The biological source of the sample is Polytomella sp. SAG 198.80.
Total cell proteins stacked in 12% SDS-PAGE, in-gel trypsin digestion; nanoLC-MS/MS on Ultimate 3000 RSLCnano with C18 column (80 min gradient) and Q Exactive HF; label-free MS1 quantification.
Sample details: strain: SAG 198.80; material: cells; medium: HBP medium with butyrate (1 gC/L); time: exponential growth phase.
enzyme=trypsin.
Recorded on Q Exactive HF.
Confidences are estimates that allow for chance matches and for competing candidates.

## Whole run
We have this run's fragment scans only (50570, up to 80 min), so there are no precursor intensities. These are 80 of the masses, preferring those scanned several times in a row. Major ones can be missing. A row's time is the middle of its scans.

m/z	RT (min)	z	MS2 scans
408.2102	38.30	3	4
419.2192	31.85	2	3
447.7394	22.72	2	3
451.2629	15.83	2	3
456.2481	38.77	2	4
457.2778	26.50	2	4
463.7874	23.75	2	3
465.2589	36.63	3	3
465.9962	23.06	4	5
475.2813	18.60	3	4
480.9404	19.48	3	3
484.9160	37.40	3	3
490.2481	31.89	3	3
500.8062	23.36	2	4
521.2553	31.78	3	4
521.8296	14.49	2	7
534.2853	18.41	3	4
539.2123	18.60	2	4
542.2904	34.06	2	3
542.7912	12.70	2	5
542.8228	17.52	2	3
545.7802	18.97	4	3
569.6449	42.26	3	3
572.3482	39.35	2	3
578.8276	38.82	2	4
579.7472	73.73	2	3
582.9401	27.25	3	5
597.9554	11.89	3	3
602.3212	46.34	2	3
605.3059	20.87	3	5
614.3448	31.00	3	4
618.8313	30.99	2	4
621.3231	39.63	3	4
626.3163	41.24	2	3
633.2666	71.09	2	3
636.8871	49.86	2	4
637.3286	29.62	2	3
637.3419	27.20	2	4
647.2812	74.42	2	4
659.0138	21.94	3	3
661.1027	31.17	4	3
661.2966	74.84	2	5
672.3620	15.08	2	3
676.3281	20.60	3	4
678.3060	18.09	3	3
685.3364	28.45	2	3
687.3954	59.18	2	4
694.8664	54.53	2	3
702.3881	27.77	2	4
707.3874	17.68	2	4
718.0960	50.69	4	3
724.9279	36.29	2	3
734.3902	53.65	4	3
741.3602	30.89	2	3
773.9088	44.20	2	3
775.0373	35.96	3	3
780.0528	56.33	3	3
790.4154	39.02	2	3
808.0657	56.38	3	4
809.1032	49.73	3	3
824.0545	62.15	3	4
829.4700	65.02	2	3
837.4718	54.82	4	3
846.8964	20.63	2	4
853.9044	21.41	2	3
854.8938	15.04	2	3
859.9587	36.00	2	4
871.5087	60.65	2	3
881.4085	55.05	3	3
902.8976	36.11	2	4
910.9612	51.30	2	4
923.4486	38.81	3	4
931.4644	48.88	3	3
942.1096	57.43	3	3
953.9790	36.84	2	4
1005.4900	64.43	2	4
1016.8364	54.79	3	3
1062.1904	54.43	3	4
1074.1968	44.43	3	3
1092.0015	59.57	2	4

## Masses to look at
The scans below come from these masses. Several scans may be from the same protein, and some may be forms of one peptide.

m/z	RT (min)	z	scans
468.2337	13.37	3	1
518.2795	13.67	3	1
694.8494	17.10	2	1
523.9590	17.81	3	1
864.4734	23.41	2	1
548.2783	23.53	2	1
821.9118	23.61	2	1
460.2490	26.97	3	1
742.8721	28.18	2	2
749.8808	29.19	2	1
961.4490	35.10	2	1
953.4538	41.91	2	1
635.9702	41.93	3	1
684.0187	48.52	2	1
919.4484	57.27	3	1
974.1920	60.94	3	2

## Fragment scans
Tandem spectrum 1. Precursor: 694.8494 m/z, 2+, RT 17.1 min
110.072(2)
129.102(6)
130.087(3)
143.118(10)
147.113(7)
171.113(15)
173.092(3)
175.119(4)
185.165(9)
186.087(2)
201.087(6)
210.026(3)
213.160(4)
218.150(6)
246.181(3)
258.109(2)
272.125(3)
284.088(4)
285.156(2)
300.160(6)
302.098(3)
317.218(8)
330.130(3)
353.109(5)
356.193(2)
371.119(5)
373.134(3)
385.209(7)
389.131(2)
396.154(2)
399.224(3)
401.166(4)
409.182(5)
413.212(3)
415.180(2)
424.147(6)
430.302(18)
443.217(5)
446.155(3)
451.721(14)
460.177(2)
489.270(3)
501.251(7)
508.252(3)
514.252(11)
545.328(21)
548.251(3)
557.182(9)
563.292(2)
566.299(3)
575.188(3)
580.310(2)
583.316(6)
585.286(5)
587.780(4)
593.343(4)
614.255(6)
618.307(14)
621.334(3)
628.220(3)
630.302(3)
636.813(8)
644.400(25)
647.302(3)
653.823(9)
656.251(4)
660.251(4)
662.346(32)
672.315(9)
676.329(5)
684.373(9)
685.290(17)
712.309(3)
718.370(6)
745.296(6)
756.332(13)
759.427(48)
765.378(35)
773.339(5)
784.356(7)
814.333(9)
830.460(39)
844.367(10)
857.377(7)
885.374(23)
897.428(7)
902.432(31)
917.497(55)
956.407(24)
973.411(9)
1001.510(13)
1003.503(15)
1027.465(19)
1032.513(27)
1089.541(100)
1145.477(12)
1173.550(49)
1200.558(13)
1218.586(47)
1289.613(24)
Peak identities: 147.113 -> y1 +K, 246.181 -> y2 +V, 317.218 -> y3 +A, 430.302 -> y4 +L, 545.328 -> y5 +D, 644.400 -> y6 +V, 759.427 -> y7 +D, 830.460 -> y8 +A, 917.497 -> y9 +S, 1032.513 -> y10 +D, 1089.541 -> y11 +G, 1218.586 -> y12 +E, 1289.613 -> y13 +A, 171.113 -> b2 +VA, 300.160 -> b3 +E, 745.296 -> b8, 844.367 -> b9 +V, 129.102 -> y1-H2O, 130.087 -> y1-NH3, 508.252 -> y10-NH3++, 143.118 -> a2, 173.092 -> int. AE-CO, 201.087 -> int. AE, 258.109 -> int. AEG, 284.088 -> int. EGD-H2O, 302.098 -> int. EGD, 330.130 -> int. DVD, 373.134 -> int. AEGD, 389.131 -> int. EGDS, 399.224 -> int. VDLA, 401.166 -> int. ADVD, 443.217 -> int. DVDL
Top hit: VAEGDSADVDLAVK, 0.99
Looks chimeric with: LVGDVHFEEAAAK, 2+, precursor 693.36. Ions: 213.160 -> b2, 218.150 -> y2, 385.209 -> b4, 489.270 -> y5, 618.307 -> y6, 621.334 -> b6, 765.378 -> y7, 902.432 -> y8, 1001.510 -> y9, 1173.550 -> y11

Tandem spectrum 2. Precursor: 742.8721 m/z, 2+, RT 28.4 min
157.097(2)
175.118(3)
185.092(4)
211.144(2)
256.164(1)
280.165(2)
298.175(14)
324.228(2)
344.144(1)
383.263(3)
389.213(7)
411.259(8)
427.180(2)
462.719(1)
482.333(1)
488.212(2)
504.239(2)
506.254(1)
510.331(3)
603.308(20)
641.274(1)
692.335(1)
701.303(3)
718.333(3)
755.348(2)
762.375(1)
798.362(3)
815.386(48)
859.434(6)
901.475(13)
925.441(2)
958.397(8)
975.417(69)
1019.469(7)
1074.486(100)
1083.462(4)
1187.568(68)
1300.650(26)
Peak identities: 175.118 -> y1 +R, 389.213 -> y3 +VD, 504.239 -> y4 +D, 603.308 -> y5 +V, 718.333 -> y6 +D, 815.386 -> y7 +P, 975.417 -> y8 +C[+57.0215], 488.212 -> y8++, 1074.486 -> y9 +V, 1187.568 -> y10 +I, 1300.650 -> y11 +I, 185.092 -> b2 +SP, 298.175 -> b3 +I, 411.259 -> b4 +I, 510.331 -> b5 +V, 701.303 -> y6-NH3, 798.362 -> y7-NH3, 958.397 -> y8-NH3, 280.165 -> b3-H2O, 157.097 -> a2, 383.263 -> a4, 482.333 -> a5, 211.144 -> int. PI, 324.228 -> int. PII, 427.180 -> int. PDVD, 641.274 -> int. PDVDVD
Top hit: SPIIVC[+57.0215]PDVDVDR, 0.99

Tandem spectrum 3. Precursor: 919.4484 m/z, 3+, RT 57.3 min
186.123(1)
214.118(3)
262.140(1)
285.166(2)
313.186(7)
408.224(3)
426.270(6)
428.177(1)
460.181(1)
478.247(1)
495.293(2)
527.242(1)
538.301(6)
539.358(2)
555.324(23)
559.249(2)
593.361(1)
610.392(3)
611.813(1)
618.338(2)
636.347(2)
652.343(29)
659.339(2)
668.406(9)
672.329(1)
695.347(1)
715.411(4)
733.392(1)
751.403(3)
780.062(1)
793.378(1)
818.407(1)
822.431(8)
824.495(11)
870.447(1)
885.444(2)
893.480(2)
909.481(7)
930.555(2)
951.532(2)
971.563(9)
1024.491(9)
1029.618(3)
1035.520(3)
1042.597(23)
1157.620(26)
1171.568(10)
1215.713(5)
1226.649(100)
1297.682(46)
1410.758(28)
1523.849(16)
Peak identities: 408.224 -> y4, 652.343 -> y6 +PF, 751.403 -> y7 +V, 909.481 -> y9 +SA, 1024.491 -> y10 +D, 1171.568 -> y11 +F, 636.347 -> b7, 822.431 -> b8 +W, 1035.520 -> b10 +VN, 793.378 -> b14++, 618.338 -> b7-H2O
Top hit: GLHAGTVWVNC[+57.0215]YNLFDSAVPFGGFK, 0.90

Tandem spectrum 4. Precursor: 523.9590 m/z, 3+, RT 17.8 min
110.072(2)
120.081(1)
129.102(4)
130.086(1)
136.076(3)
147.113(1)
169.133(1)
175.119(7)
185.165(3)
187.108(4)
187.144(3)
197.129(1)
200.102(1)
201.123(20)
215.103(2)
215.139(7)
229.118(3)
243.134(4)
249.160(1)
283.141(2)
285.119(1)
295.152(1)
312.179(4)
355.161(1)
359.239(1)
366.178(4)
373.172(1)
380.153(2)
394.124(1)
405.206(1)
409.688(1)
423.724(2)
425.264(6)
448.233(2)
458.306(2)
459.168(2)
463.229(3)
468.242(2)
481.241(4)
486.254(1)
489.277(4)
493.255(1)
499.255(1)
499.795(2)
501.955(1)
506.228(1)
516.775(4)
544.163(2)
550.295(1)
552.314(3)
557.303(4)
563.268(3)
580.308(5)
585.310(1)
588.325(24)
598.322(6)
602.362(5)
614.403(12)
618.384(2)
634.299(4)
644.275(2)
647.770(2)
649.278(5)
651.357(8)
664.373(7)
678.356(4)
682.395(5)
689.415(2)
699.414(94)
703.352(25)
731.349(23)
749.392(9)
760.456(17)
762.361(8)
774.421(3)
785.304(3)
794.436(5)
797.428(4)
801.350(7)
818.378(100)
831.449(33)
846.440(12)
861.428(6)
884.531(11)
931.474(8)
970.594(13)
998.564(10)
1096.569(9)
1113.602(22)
Peak identities: 175.119 -> y1 +R, 489.277 -> y4 +NIS, 602.362 -> y5 +L, 699.414 -> y6 +P, 884.531 -> y8 +GK, 998.564 -> y9 +N, 499.795 -> y9++, 1113.602 -> y10 +D, 557.303 -> y10++, 664.373 -> y12++ +TL, 243.134 -> b2 +LE, 598.322 -> b11++, 682.395 -> y6-NH3, 1096.569 -> y10-NH3, 215.139 -> a2
Top hit: LETLDNGKPLNISR, 0.99

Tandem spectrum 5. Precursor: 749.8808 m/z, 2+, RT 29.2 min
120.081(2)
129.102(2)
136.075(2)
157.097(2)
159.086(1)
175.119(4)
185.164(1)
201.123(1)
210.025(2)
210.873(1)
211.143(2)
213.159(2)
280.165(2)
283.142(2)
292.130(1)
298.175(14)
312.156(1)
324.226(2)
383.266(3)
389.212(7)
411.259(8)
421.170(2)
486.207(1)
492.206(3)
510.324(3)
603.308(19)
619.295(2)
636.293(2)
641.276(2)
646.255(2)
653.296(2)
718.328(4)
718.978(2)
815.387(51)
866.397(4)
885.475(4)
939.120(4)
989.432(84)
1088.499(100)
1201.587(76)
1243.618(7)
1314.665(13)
Relative to scan 2, this peptide measures about 14.02 Da heavier. Shared peaks include scan 2's b3, b4, b5, y1, y3, y5, y6 and y7. Shifted by that mass: scan 2's y8 to 989.432, y9 to 1088.499, y10 to 1201.587, y11 to 1314.665.
Peak identities: 175.119 -> y1 +R, 389.212 -> y3 +VD, 603.308 -> y5 +VD, 718.328 -> y6 +D, 815.387 -> y7 +P, 989.432 -> y8 +C[+71.0371], 1088.499 -> y9 +V, 1201.587 -> y10 +I, 1314.665 -> y11 +I, 298.175 -> b3 +SPI, 411.259 -> b4 +I, 510.324 -> b5 +V, 280.165 -> b3-H2O, 157.097 -> a2, 383.266 -> a4, 185.164 -> int. IV-CO, 211.143 -> int. PI, 213.159 -> int. IV, 312.156 -> int. PDV, 324.226 -> int. PII, 641.276 -> int. PDVDVD
Top hit: SPIIVC[+71.0371]PDVDVDR, 0.90

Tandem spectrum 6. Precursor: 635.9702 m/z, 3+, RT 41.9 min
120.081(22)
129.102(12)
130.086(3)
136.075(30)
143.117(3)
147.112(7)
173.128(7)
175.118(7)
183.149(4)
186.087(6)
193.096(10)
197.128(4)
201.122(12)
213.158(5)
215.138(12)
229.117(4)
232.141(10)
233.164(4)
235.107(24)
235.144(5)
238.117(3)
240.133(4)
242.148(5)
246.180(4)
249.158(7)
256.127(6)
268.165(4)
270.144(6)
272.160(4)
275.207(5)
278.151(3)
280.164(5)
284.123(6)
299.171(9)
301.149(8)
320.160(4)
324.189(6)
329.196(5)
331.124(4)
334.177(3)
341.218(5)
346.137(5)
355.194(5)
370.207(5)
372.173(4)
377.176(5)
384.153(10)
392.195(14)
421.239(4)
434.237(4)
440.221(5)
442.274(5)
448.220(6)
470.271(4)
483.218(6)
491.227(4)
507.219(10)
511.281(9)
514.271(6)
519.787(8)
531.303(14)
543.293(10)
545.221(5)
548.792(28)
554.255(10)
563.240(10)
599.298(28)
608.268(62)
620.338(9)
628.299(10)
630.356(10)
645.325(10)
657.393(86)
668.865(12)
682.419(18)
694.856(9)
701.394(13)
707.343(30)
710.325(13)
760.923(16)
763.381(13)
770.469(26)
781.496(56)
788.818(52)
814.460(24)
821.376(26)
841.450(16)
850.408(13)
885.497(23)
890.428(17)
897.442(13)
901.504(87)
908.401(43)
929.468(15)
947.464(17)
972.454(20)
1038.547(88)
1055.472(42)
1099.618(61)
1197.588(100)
Peak identities: 147.112 -> y1 +K, 278.151 -> y2 +M, 392.195 -> y3 +N, 507.219 -> y4 +D, 608.268 -> y5 +T, 707.343 -> y6 +V, 821.376 -> y7 +N, 908.401 -> y8 +S, 1055.472 -> y9 +F, 628.299 -> y11++ +TV, 384.153 -> b3 +GYY, 483.218 -> b4 +V, 554.255 -> b5 +A, 129.102 -> y1-H2O, 130.086 -> y1-NH3, 193.096 -> a2, 268.165 -> int. VAP, 270.144 -> int. APT, 301.149 -> int. SNV, 331.124 -> int. TDN, 120.081 -> imm. F, 136.075 -> imm. Y
Top hit: GYYVAPTVFSNVTDNMK, 0.99

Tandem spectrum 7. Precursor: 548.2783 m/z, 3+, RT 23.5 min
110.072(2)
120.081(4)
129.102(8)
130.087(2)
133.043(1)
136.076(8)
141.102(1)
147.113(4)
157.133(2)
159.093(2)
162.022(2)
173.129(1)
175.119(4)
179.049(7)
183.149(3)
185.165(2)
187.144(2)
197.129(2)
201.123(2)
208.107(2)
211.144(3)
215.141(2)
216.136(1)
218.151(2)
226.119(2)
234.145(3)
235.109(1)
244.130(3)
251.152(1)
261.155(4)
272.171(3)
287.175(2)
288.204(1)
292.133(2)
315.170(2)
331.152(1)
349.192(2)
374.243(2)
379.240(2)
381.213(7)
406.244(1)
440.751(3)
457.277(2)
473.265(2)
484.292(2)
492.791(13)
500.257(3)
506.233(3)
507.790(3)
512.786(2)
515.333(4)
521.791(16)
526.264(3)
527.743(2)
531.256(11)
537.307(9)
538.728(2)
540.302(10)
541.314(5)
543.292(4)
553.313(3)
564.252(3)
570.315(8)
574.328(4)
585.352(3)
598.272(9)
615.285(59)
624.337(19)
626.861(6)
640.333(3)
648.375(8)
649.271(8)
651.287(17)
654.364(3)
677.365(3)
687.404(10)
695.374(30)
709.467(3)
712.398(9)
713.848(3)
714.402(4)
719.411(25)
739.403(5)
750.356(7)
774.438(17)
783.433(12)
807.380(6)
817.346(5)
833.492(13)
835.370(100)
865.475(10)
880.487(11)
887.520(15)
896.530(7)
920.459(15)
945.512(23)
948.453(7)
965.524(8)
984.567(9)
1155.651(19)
Peak identities: 147.113 -> y1 +K, 234.145 -> y2 +S, 381.213 -> y3 +F, 537.307 -> y5 +GV, 624.337 -> y6 +S, 695.374 -> y7 +A, 865.475 -> y9 +GL, 500.257 -> b5, 615.285 -> b6 +D, 835.370 -> b8 +YG, 948.453 -> b9 +L, 129.102 -> y1-H2O, 130.087 -> y1-NH3, 216.136 -> y2-H2O, 677.365 -> y7-H2O, 807.380 -> a8, 920.459 -> a9, 226.119 -> int. SGV-H2O, 244.130 -> int. SGV, 120.081 -> imm. F, 136.076 -> imm. Y
Top hit: RANASDYGLASGVFSK, 0.99

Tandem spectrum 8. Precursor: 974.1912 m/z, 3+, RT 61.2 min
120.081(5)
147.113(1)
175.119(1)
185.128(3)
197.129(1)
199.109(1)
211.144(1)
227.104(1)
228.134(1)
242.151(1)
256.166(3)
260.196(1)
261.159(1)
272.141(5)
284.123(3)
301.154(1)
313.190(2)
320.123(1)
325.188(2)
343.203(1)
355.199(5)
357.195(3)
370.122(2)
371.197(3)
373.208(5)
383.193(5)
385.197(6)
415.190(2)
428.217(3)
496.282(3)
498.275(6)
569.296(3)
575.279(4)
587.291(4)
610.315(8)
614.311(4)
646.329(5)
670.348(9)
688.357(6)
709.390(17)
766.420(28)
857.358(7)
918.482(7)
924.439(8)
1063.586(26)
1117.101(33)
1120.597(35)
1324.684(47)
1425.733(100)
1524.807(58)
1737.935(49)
Peak identities: 147.113 -> y1 +K, 371.197 -> y3 +SH, 709.390 -> y7, 355.199 -> y7++, 766.420 -> y8 +G, 1063.586 -> y11 +PTV, 1120.597 -> y12 +G, 1324.684 -> y14 +GF, 1425.733 -> y15 +T, 1524.807 -> y16 +V, 1737.935 -> y18 +NV, 1117.101 -> y23++, 185.128 -> b2 +LA, 256.166 -> b3 +A, 688.357 -> b7, 670.348 -> b7-H2O, 211.144 -> int. PL, 228.134 -> int. IN, 284.123 -> int. PEG, 383.193 -> int. PEGV, 610.315 -> int. PEGVIN, 120.081 -> imm. F
Top hit: LAAEVGFPEGVINVVTGFGPTVGGPLASHK, 0.90

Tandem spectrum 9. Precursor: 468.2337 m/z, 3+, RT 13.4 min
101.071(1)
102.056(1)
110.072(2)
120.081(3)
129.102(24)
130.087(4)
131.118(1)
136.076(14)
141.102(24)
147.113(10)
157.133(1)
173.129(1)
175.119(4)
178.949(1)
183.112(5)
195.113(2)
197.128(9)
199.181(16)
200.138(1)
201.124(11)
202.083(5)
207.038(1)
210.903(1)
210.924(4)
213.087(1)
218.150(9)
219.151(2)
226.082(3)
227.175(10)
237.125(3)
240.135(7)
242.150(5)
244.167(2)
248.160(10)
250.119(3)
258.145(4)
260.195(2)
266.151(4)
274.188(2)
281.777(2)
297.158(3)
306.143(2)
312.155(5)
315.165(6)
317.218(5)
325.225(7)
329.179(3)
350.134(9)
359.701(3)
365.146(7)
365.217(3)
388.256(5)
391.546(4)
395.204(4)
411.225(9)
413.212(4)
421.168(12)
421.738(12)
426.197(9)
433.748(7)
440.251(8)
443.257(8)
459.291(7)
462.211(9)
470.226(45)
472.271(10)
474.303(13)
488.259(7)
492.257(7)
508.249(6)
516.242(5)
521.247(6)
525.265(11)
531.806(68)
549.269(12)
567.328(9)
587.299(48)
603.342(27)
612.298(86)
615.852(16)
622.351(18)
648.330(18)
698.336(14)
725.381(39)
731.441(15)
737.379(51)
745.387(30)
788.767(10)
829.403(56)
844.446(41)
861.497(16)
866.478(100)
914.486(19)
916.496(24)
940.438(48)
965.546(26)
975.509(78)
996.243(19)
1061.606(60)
Peak identities: 147.113 -> y1 +K, 248.160 -> y2 +T, 411.225 -> y3 +Y, 525.265 -> y4 +N, 612.298 -> y5 +S, 725.381 -> y6 +L, 258.145 -> b2 +EK, 315.165 -> b3 +G, 129.102 -> y1-H2O, 130.087 -> y1-NH3, 240.135 -> b2-H2O, 297.158 -> b3-H2O, 426.197 -> b4-H2O, 102.056 -> a1, 136.076 -> imm. Y
Top hit: EKGEYALSNYTK, 0.99

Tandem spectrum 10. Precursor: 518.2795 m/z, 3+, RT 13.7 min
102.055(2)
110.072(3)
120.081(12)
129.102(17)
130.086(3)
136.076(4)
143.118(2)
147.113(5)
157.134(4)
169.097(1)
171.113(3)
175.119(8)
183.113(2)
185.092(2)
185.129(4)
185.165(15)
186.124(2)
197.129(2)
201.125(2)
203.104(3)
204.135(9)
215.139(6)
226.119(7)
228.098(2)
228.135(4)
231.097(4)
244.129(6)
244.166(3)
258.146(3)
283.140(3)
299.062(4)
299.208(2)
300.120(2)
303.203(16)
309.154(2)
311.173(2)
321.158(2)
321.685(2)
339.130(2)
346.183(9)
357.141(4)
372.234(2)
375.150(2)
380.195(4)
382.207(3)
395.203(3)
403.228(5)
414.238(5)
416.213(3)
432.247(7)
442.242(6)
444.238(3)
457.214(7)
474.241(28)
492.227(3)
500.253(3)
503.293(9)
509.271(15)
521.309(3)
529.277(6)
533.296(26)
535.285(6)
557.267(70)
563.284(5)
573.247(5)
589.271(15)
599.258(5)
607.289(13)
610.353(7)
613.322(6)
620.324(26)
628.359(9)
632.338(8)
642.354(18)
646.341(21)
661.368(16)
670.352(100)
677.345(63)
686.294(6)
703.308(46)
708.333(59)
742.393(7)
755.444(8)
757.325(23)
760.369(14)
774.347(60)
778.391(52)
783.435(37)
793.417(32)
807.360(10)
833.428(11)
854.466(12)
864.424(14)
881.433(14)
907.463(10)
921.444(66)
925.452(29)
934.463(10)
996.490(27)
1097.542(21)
Peak identities: 147.113 -> y1 +K, 204.135 -> y2 +G, 303.203 -> y3 +V, 432.247 -> y4 +E, 533.296 -> y5 +T, 620.324 -> y6 +S, 677.345 -> y7 +G, 778.391 -> y8 +T, 925.452 -> y9 +F, 996.490 -> y10 +A, 1097.542 -> y11 +T, 613.322 -> y12++ +K, 628.359 -> b6, 129.102 -> y1-H2O, 130.086 -> y1-NH3, 186.124 -> y2-H2O, 414.238 -> y4-H2O, 258.146 -> y5-H2O++, 760.369 -> y8-H2O, 907.463 -> y9-H2O, 610.353 -> b6-H2O, 185.165 -> a2, 375.150 -> int. GSTE, 416.213 -> int. DKTA, 102.055 -> imm. E, 120.081 -> imm. F
Top hit: LVDKTAFTGSTEVGK, 0.99

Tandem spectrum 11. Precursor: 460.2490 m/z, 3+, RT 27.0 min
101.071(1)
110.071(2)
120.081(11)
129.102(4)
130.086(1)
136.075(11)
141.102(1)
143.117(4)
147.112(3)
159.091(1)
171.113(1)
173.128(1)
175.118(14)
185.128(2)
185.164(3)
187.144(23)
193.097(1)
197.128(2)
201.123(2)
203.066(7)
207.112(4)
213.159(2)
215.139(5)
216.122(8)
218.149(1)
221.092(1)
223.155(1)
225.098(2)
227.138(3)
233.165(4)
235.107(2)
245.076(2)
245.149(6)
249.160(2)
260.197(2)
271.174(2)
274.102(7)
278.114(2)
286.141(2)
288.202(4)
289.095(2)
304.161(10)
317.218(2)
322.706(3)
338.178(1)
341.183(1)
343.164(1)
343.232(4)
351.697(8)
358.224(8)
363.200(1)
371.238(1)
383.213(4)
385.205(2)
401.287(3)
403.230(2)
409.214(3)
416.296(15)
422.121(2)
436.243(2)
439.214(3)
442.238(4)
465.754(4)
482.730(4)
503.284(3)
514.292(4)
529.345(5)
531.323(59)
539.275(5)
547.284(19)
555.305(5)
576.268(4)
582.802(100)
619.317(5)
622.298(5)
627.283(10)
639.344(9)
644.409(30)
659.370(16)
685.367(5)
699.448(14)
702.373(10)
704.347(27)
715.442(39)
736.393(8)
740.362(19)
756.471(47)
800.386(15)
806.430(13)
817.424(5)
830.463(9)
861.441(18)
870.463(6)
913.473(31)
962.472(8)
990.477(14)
Peak identities: 175.118 -> y1 +R, 304.161 -> y2 +E, 351.697 -> y5++ +RLE, 409.214 -> y6++ +D, 465.754 -> y7++ +L, 547.284 -> y8++ +Y, 582.802 -> y9++ +A, 639.344 -> y10++ +L, 215.139 -> b2 +TL, 685.367 -> y5-NH3, 800.386 -> y6-NH3, 913.473 -> y7-NH3, 197.128 -> b2-H2O, 187.144 -> a2, 136.075 -> imm. Y
Top hit: TLAYLDRLEER, 0.99

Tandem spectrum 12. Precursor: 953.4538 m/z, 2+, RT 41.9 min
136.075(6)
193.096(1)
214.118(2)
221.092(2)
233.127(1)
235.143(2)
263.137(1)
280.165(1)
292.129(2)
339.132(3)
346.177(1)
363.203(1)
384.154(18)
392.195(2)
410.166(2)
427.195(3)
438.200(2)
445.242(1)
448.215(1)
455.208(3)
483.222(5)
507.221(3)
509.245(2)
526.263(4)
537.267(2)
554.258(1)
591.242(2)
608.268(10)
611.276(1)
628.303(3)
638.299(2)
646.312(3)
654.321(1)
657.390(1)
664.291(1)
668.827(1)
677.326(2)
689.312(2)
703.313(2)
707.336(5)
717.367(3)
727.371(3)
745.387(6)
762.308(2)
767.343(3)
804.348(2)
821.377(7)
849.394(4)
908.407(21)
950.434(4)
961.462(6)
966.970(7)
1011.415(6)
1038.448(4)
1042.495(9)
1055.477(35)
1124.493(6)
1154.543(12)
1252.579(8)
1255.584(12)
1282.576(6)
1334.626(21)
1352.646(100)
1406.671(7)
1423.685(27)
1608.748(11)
Same neutral mass as scan 6, in a different charge state and at about the same time. Recurring here: scan 6's y3, y4, y5, y6, y7, y8, y9 and y11++.
Peak identities: 392.195 -> y3 +NMK, 507.221 -> y4 +D, 608.268 -> y5 +T, 707.336 -> y6 +V, 821.377 -> y7 +N, 908.407 -> y8 +S, 1055.477 -> y9 +F, 1154.543 -> y10 +V, 1255.584 -> y11 +T, 628.303 -> y11++, 1352.646 -> y12 +P, 1423.685 -> y13 +A, 221.092 -> b2 +GY, 384.154 -> b3 +Y, 483.222 -> b4 +V, 554.258 -> b5 +A, 591.242 -> y5-NH3, 804.348 -> y7-NH3, 1038.448 -> y9-NH3, 1334.626 -> y12-H2O, 193.096 -> a2, 526.263 -> a5, 214.118 -> int. NV, 235.143 -> int. YV-CO, 263.137 -> int. YV, 445.242 -> int. PTVF, 448.215 -> int. VFSN, 646.312 -> int. PTVFSN, 136.075 -> imm. Y
Top hit: GYYVAPTVFSNVTDNMK, 0.99

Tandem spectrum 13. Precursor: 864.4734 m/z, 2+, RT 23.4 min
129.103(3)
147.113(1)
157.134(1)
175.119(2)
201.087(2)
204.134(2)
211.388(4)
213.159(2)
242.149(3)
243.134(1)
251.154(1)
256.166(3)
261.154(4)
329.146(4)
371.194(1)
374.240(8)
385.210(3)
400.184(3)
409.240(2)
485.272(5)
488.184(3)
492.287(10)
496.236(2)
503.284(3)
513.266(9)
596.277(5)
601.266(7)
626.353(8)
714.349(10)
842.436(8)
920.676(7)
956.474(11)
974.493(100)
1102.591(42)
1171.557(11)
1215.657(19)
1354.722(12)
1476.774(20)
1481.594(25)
Peak identities: 147.113 -> y1 +K, 204.134 -> y2 +G, 261.154 -> y3 +G, 374.240 -> y4 +L, 503.284 -> y5 +E, 974.493 -> y9, 1102.591 -> y10 +K, 1215.657 -> y11 +I, 256.166 -> b3 +LAA, 385.210 -> b4 +E, 513.266 -> b5 +Q, 626.353 -> b6 +I, 1354.722 -> b12, 129.103 -> y1-H2O, 485.272 -> y5-H2O, 956.474 -> y9-H2O, 496.236 -> b5-NH3, 157.134 -> a2, 201.087 -> int. AE, 242.149 -> int. QI, 243.134 -> int. LE, 329.146 -> int. AEQ, 371.194 -> int. EQI, 400.184 -> int. AAEQ, 601.266 -> int. PC[+57.0215]TLE, 714.349 -> int. PC[+57.0215]TLEL
Top hit: LAAEQIKPC[+57.0215]TLELGGK, 0.99

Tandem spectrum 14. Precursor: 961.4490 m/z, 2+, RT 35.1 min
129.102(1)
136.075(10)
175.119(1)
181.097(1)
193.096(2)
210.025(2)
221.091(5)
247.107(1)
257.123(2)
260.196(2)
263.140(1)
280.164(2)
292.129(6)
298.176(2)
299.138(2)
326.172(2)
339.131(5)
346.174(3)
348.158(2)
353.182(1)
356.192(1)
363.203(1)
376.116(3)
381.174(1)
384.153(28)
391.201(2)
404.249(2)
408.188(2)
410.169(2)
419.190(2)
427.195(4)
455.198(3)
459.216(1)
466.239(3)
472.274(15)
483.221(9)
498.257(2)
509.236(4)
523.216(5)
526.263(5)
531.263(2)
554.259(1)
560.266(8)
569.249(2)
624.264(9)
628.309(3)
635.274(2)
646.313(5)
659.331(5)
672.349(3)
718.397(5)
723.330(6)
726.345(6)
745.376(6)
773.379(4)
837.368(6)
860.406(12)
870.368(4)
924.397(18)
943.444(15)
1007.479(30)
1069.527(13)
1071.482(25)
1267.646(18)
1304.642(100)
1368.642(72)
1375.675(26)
Relative to scan 12, this peptide measures about 15.99 Da heavier. Shared peaks include that scan's b2, b3, b4 and b5. Moved by the same mass: scan 12's y3 to 408.188, y4 to 523.216, y5 to 624.264, y6 to 723.330, y7 to 837.368.
Peak identities: 408.188 -> y3 +NM[+15.9949]K, 523.216 -> y4 +D, 624.264 -> y5 +T, 723.330 -> y6 +V, 837.368 -> y7 +N, 924.397 -> y8 +S, 1071.482 -> y9 +F, 1368.642 -> y12 +PTV, 221.091 -> b2 +GY, 384.153 -> b3 +Y, 483.221 -> b4 +V, 554.259 -> b5 +A, 129.102 -> y1-H2O, 459.216 -> y4-CH4SO, 560.266 -> y5-CH4SO, 659.331 -> y6-CH4SO, 773.379 -> y7-CH4SO, 860.406 -> y8-CH4SO, 1007.479 -> y9-CH4SO, 1304.642 -> y12-CH4SO, 1375.675 -> y13-CH4SO, 193.096 -> a2, 526.263 -> a5, 280.164 -> int. PTV-H2O, 298.176 -> int. PTV, 646.313 -> int. PTVFSN, 136.075 -> imm. Y
Top hit: GYYVAPTVFSNVTDNM[+15.9949]K, 0.99

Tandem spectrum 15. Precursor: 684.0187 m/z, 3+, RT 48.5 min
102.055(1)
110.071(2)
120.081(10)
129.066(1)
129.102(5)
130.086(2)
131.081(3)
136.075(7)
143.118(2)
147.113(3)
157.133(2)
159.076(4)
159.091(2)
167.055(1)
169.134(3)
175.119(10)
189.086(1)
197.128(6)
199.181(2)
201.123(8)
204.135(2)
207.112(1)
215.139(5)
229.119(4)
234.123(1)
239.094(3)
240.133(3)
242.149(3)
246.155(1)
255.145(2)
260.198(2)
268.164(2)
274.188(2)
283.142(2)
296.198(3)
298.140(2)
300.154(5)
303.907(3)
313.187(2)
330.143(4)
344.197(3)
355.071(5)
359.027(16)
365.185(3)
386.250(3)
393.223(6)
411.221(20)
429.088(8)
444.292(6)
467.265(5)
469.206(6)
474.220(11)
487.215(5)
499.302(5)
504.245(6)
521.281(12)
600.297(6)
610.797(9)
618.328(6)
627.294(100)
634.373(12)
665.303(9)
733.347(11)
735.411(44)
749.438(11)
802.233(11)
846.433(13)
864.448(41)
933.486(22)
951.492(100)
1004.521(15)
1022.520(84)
Peak identities: 175.119 -> y1 +R, 246.155 -> y2 +A, 393.223 -> y3 +F, 521.281 -> y4 +Q, 634.373 -> y5 +I, 735.411 -> y6 +T, 864.448 -> y7 +E, 951.492 -> y8 +S, 1022.520 -> y9 +A, 159.076 -> b2 +SA, 846.433 -> y7-H2O, 933.486 -> y8-H2O, 1004.521 -> y9-H2O, 487.215 -> b6-H2O, 131.081 -> a2, 169.134 -> int. PV-CO, 189.086 -> int. ST, 197.128 -> int. PV, 201.123 -> int. DI-CO, 215.139 -> int. TI, 229.119 -> int. DI, 242.149 -> int. IQ, 268.164 -> int. APV, 296.198 -> int. PVV, 300.154 -> int. DIA, 411.221 -> int. PVVD, 102.055 -> imm. E, 120.081 -> imm. F
Top hit: SASTSAPVVDIASETIQFAR, 0.99

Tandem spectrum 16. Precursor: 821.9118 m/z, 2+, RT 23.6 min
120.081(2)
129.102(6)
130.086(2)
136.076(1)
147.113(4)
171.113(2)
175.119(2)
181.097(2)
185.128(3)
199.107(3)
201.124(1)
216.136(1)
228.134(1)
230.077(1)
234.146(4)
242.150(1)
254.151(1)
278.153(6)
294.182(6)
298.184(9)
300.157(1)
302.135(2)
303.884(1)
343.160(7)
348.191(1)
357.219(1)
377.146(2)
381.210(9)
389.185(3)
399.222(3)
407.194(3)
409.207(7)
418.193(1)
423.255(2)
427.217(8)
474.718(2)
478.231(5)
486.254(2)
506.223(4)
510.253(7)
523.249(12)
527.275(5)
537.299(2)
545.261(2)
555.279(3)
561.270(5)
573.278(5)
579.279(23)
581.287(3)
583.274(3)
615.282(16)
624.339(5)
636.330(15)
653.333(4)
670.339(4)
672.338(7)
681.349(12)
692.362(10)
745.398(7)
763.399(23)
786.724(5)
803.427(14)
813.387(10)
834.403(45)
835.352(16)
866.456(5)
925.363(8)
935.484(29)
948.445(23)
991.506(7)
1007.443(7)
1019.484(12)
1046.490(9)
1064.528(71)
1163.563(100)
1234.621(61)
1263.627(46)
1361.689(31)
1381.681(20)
Same neutral mass as scan 7, at another charge and at about the same time. Recurring here: scan 7's b6, b9, y1, y2, y3, y5 and y6.
Peak identities: 147.113 -> y1 +K, 234.146 -> y2 +S, 381.210 -> y3 +F, 537.299 -> y5 +GV, 624.339 -> y6 +S, 615.282 -> b6, 418.193 -> b8++ +YG, 948.445 -> b9 +L, 1019.484 -> b10 +A, 510.253 -> b10++, 1163.563 -> b12 +SG, 129.102 -> y1-H2O, 130.086 -> y1-NH3, 216.136 -> y2-H2O, 545.261 -> b11-NH3++, 573.278 -> b12-H2O++, 813.387 -> p-NH3++, 242.150 -> int. GLA, 120.081 -> imm. F, 136.076 -> imm. Y
Top hit: RANASDYGLASGVFSK, 0.99

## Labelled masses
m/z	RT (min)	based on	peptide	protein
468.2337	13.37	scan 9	EKGEYALSNYTK	Aldehyde dehydrogenase domain-containing protein (A0A7S0VE95)
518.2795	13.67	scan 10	LVDKTAFTGSTEVGK	Aldehyde dehydrogenase domain-containing protein (A0A7S0VE95)
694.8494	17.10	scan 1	VAEGDSADVDLAVK	Aldehyde dehydrogenase domain-containing protein (A0A7S0VE95)
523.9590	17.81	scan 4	LETLDNGKPLNISR	Aldehyde dehydrogenase domain-containing protein (A0A7S0VE95)
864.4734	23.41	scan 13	LAAEQIKPC[+57.0215]TLELGGK	Aldehyde dehydrogenase domain-containing protein (A0A7S0VE95)
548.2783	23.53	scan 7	RANASDYGLASGVFSK	Aldehyde dehydrogenase domain-containing protein (A0A7S0VE95)
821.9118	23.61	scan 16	RANASDYGLASGVFSK	Aldehyde dehydrogenase domain-containing protein (A0A7S0VE95)
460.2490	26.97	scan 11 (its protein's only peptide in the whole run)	TLAYLDRLEER	Uncharacterized protein (A0A7S0VQ68) (rests on one peptide)
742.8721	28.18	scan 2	SPIIVC[+57.0215]PDVDVDR	Aldehyde dehydrogenase domain-containing protein (A0A7S0VE95)
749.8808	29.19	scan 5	SPIIVC[+71.0371]PDVDVDR	Aldehyde dehydrogenase domain-containing protein (A0A7S0VE95)
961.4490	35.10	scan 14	GYYVAPTVFSNVTDNM[+15.9949]K	Aldehyde dehydrogenase domain-containing protein (A0A7S0VE95)
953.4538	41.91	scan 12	GYYVAPTVFSNVTDNMK	Aldehyde dehydrogenase domain-containing protein (A0A7S0VE95)
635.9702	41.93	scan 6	GYYVAPTVFSNVTDNMK	Aldehyde dehydrogenase domain-containing protein (A0A7S0VE95)
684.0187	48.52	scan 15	SASTSAPVVDIASETIQFAR	Aldehyde dehydrogenase domain-containing protein (A0A7S0VE95)
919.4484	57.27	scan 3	GLHAGTVWVNC[+57.0215]YNLFDSAVPFGGFK	Aldehyde dehydrogenase domain-containing protein (A0A7S0VE95)
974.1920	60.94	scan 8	LAAEVGFPEGVINVVTGFGPTVGGPLASHK	Aldehyde dehydrogenase domain-containing protein (A0A7S0VE95)

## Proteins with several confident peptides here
- Scans 1, 2, 3, 4, 5, 6, 7, 8, 9, 10, 12, 13, 14, 15 and 16: 11 peptides of Aldehyde dehydrogenase domain-containing protein (PPAR00522_LOCUS17301, A0A7S0VE95, Polytomella parva). These scans cover residues 51-70, 105-118, 158-171, 260-304, 309-337, 430-446, 471-486, 497-521 and 528-539 of its 553 residues.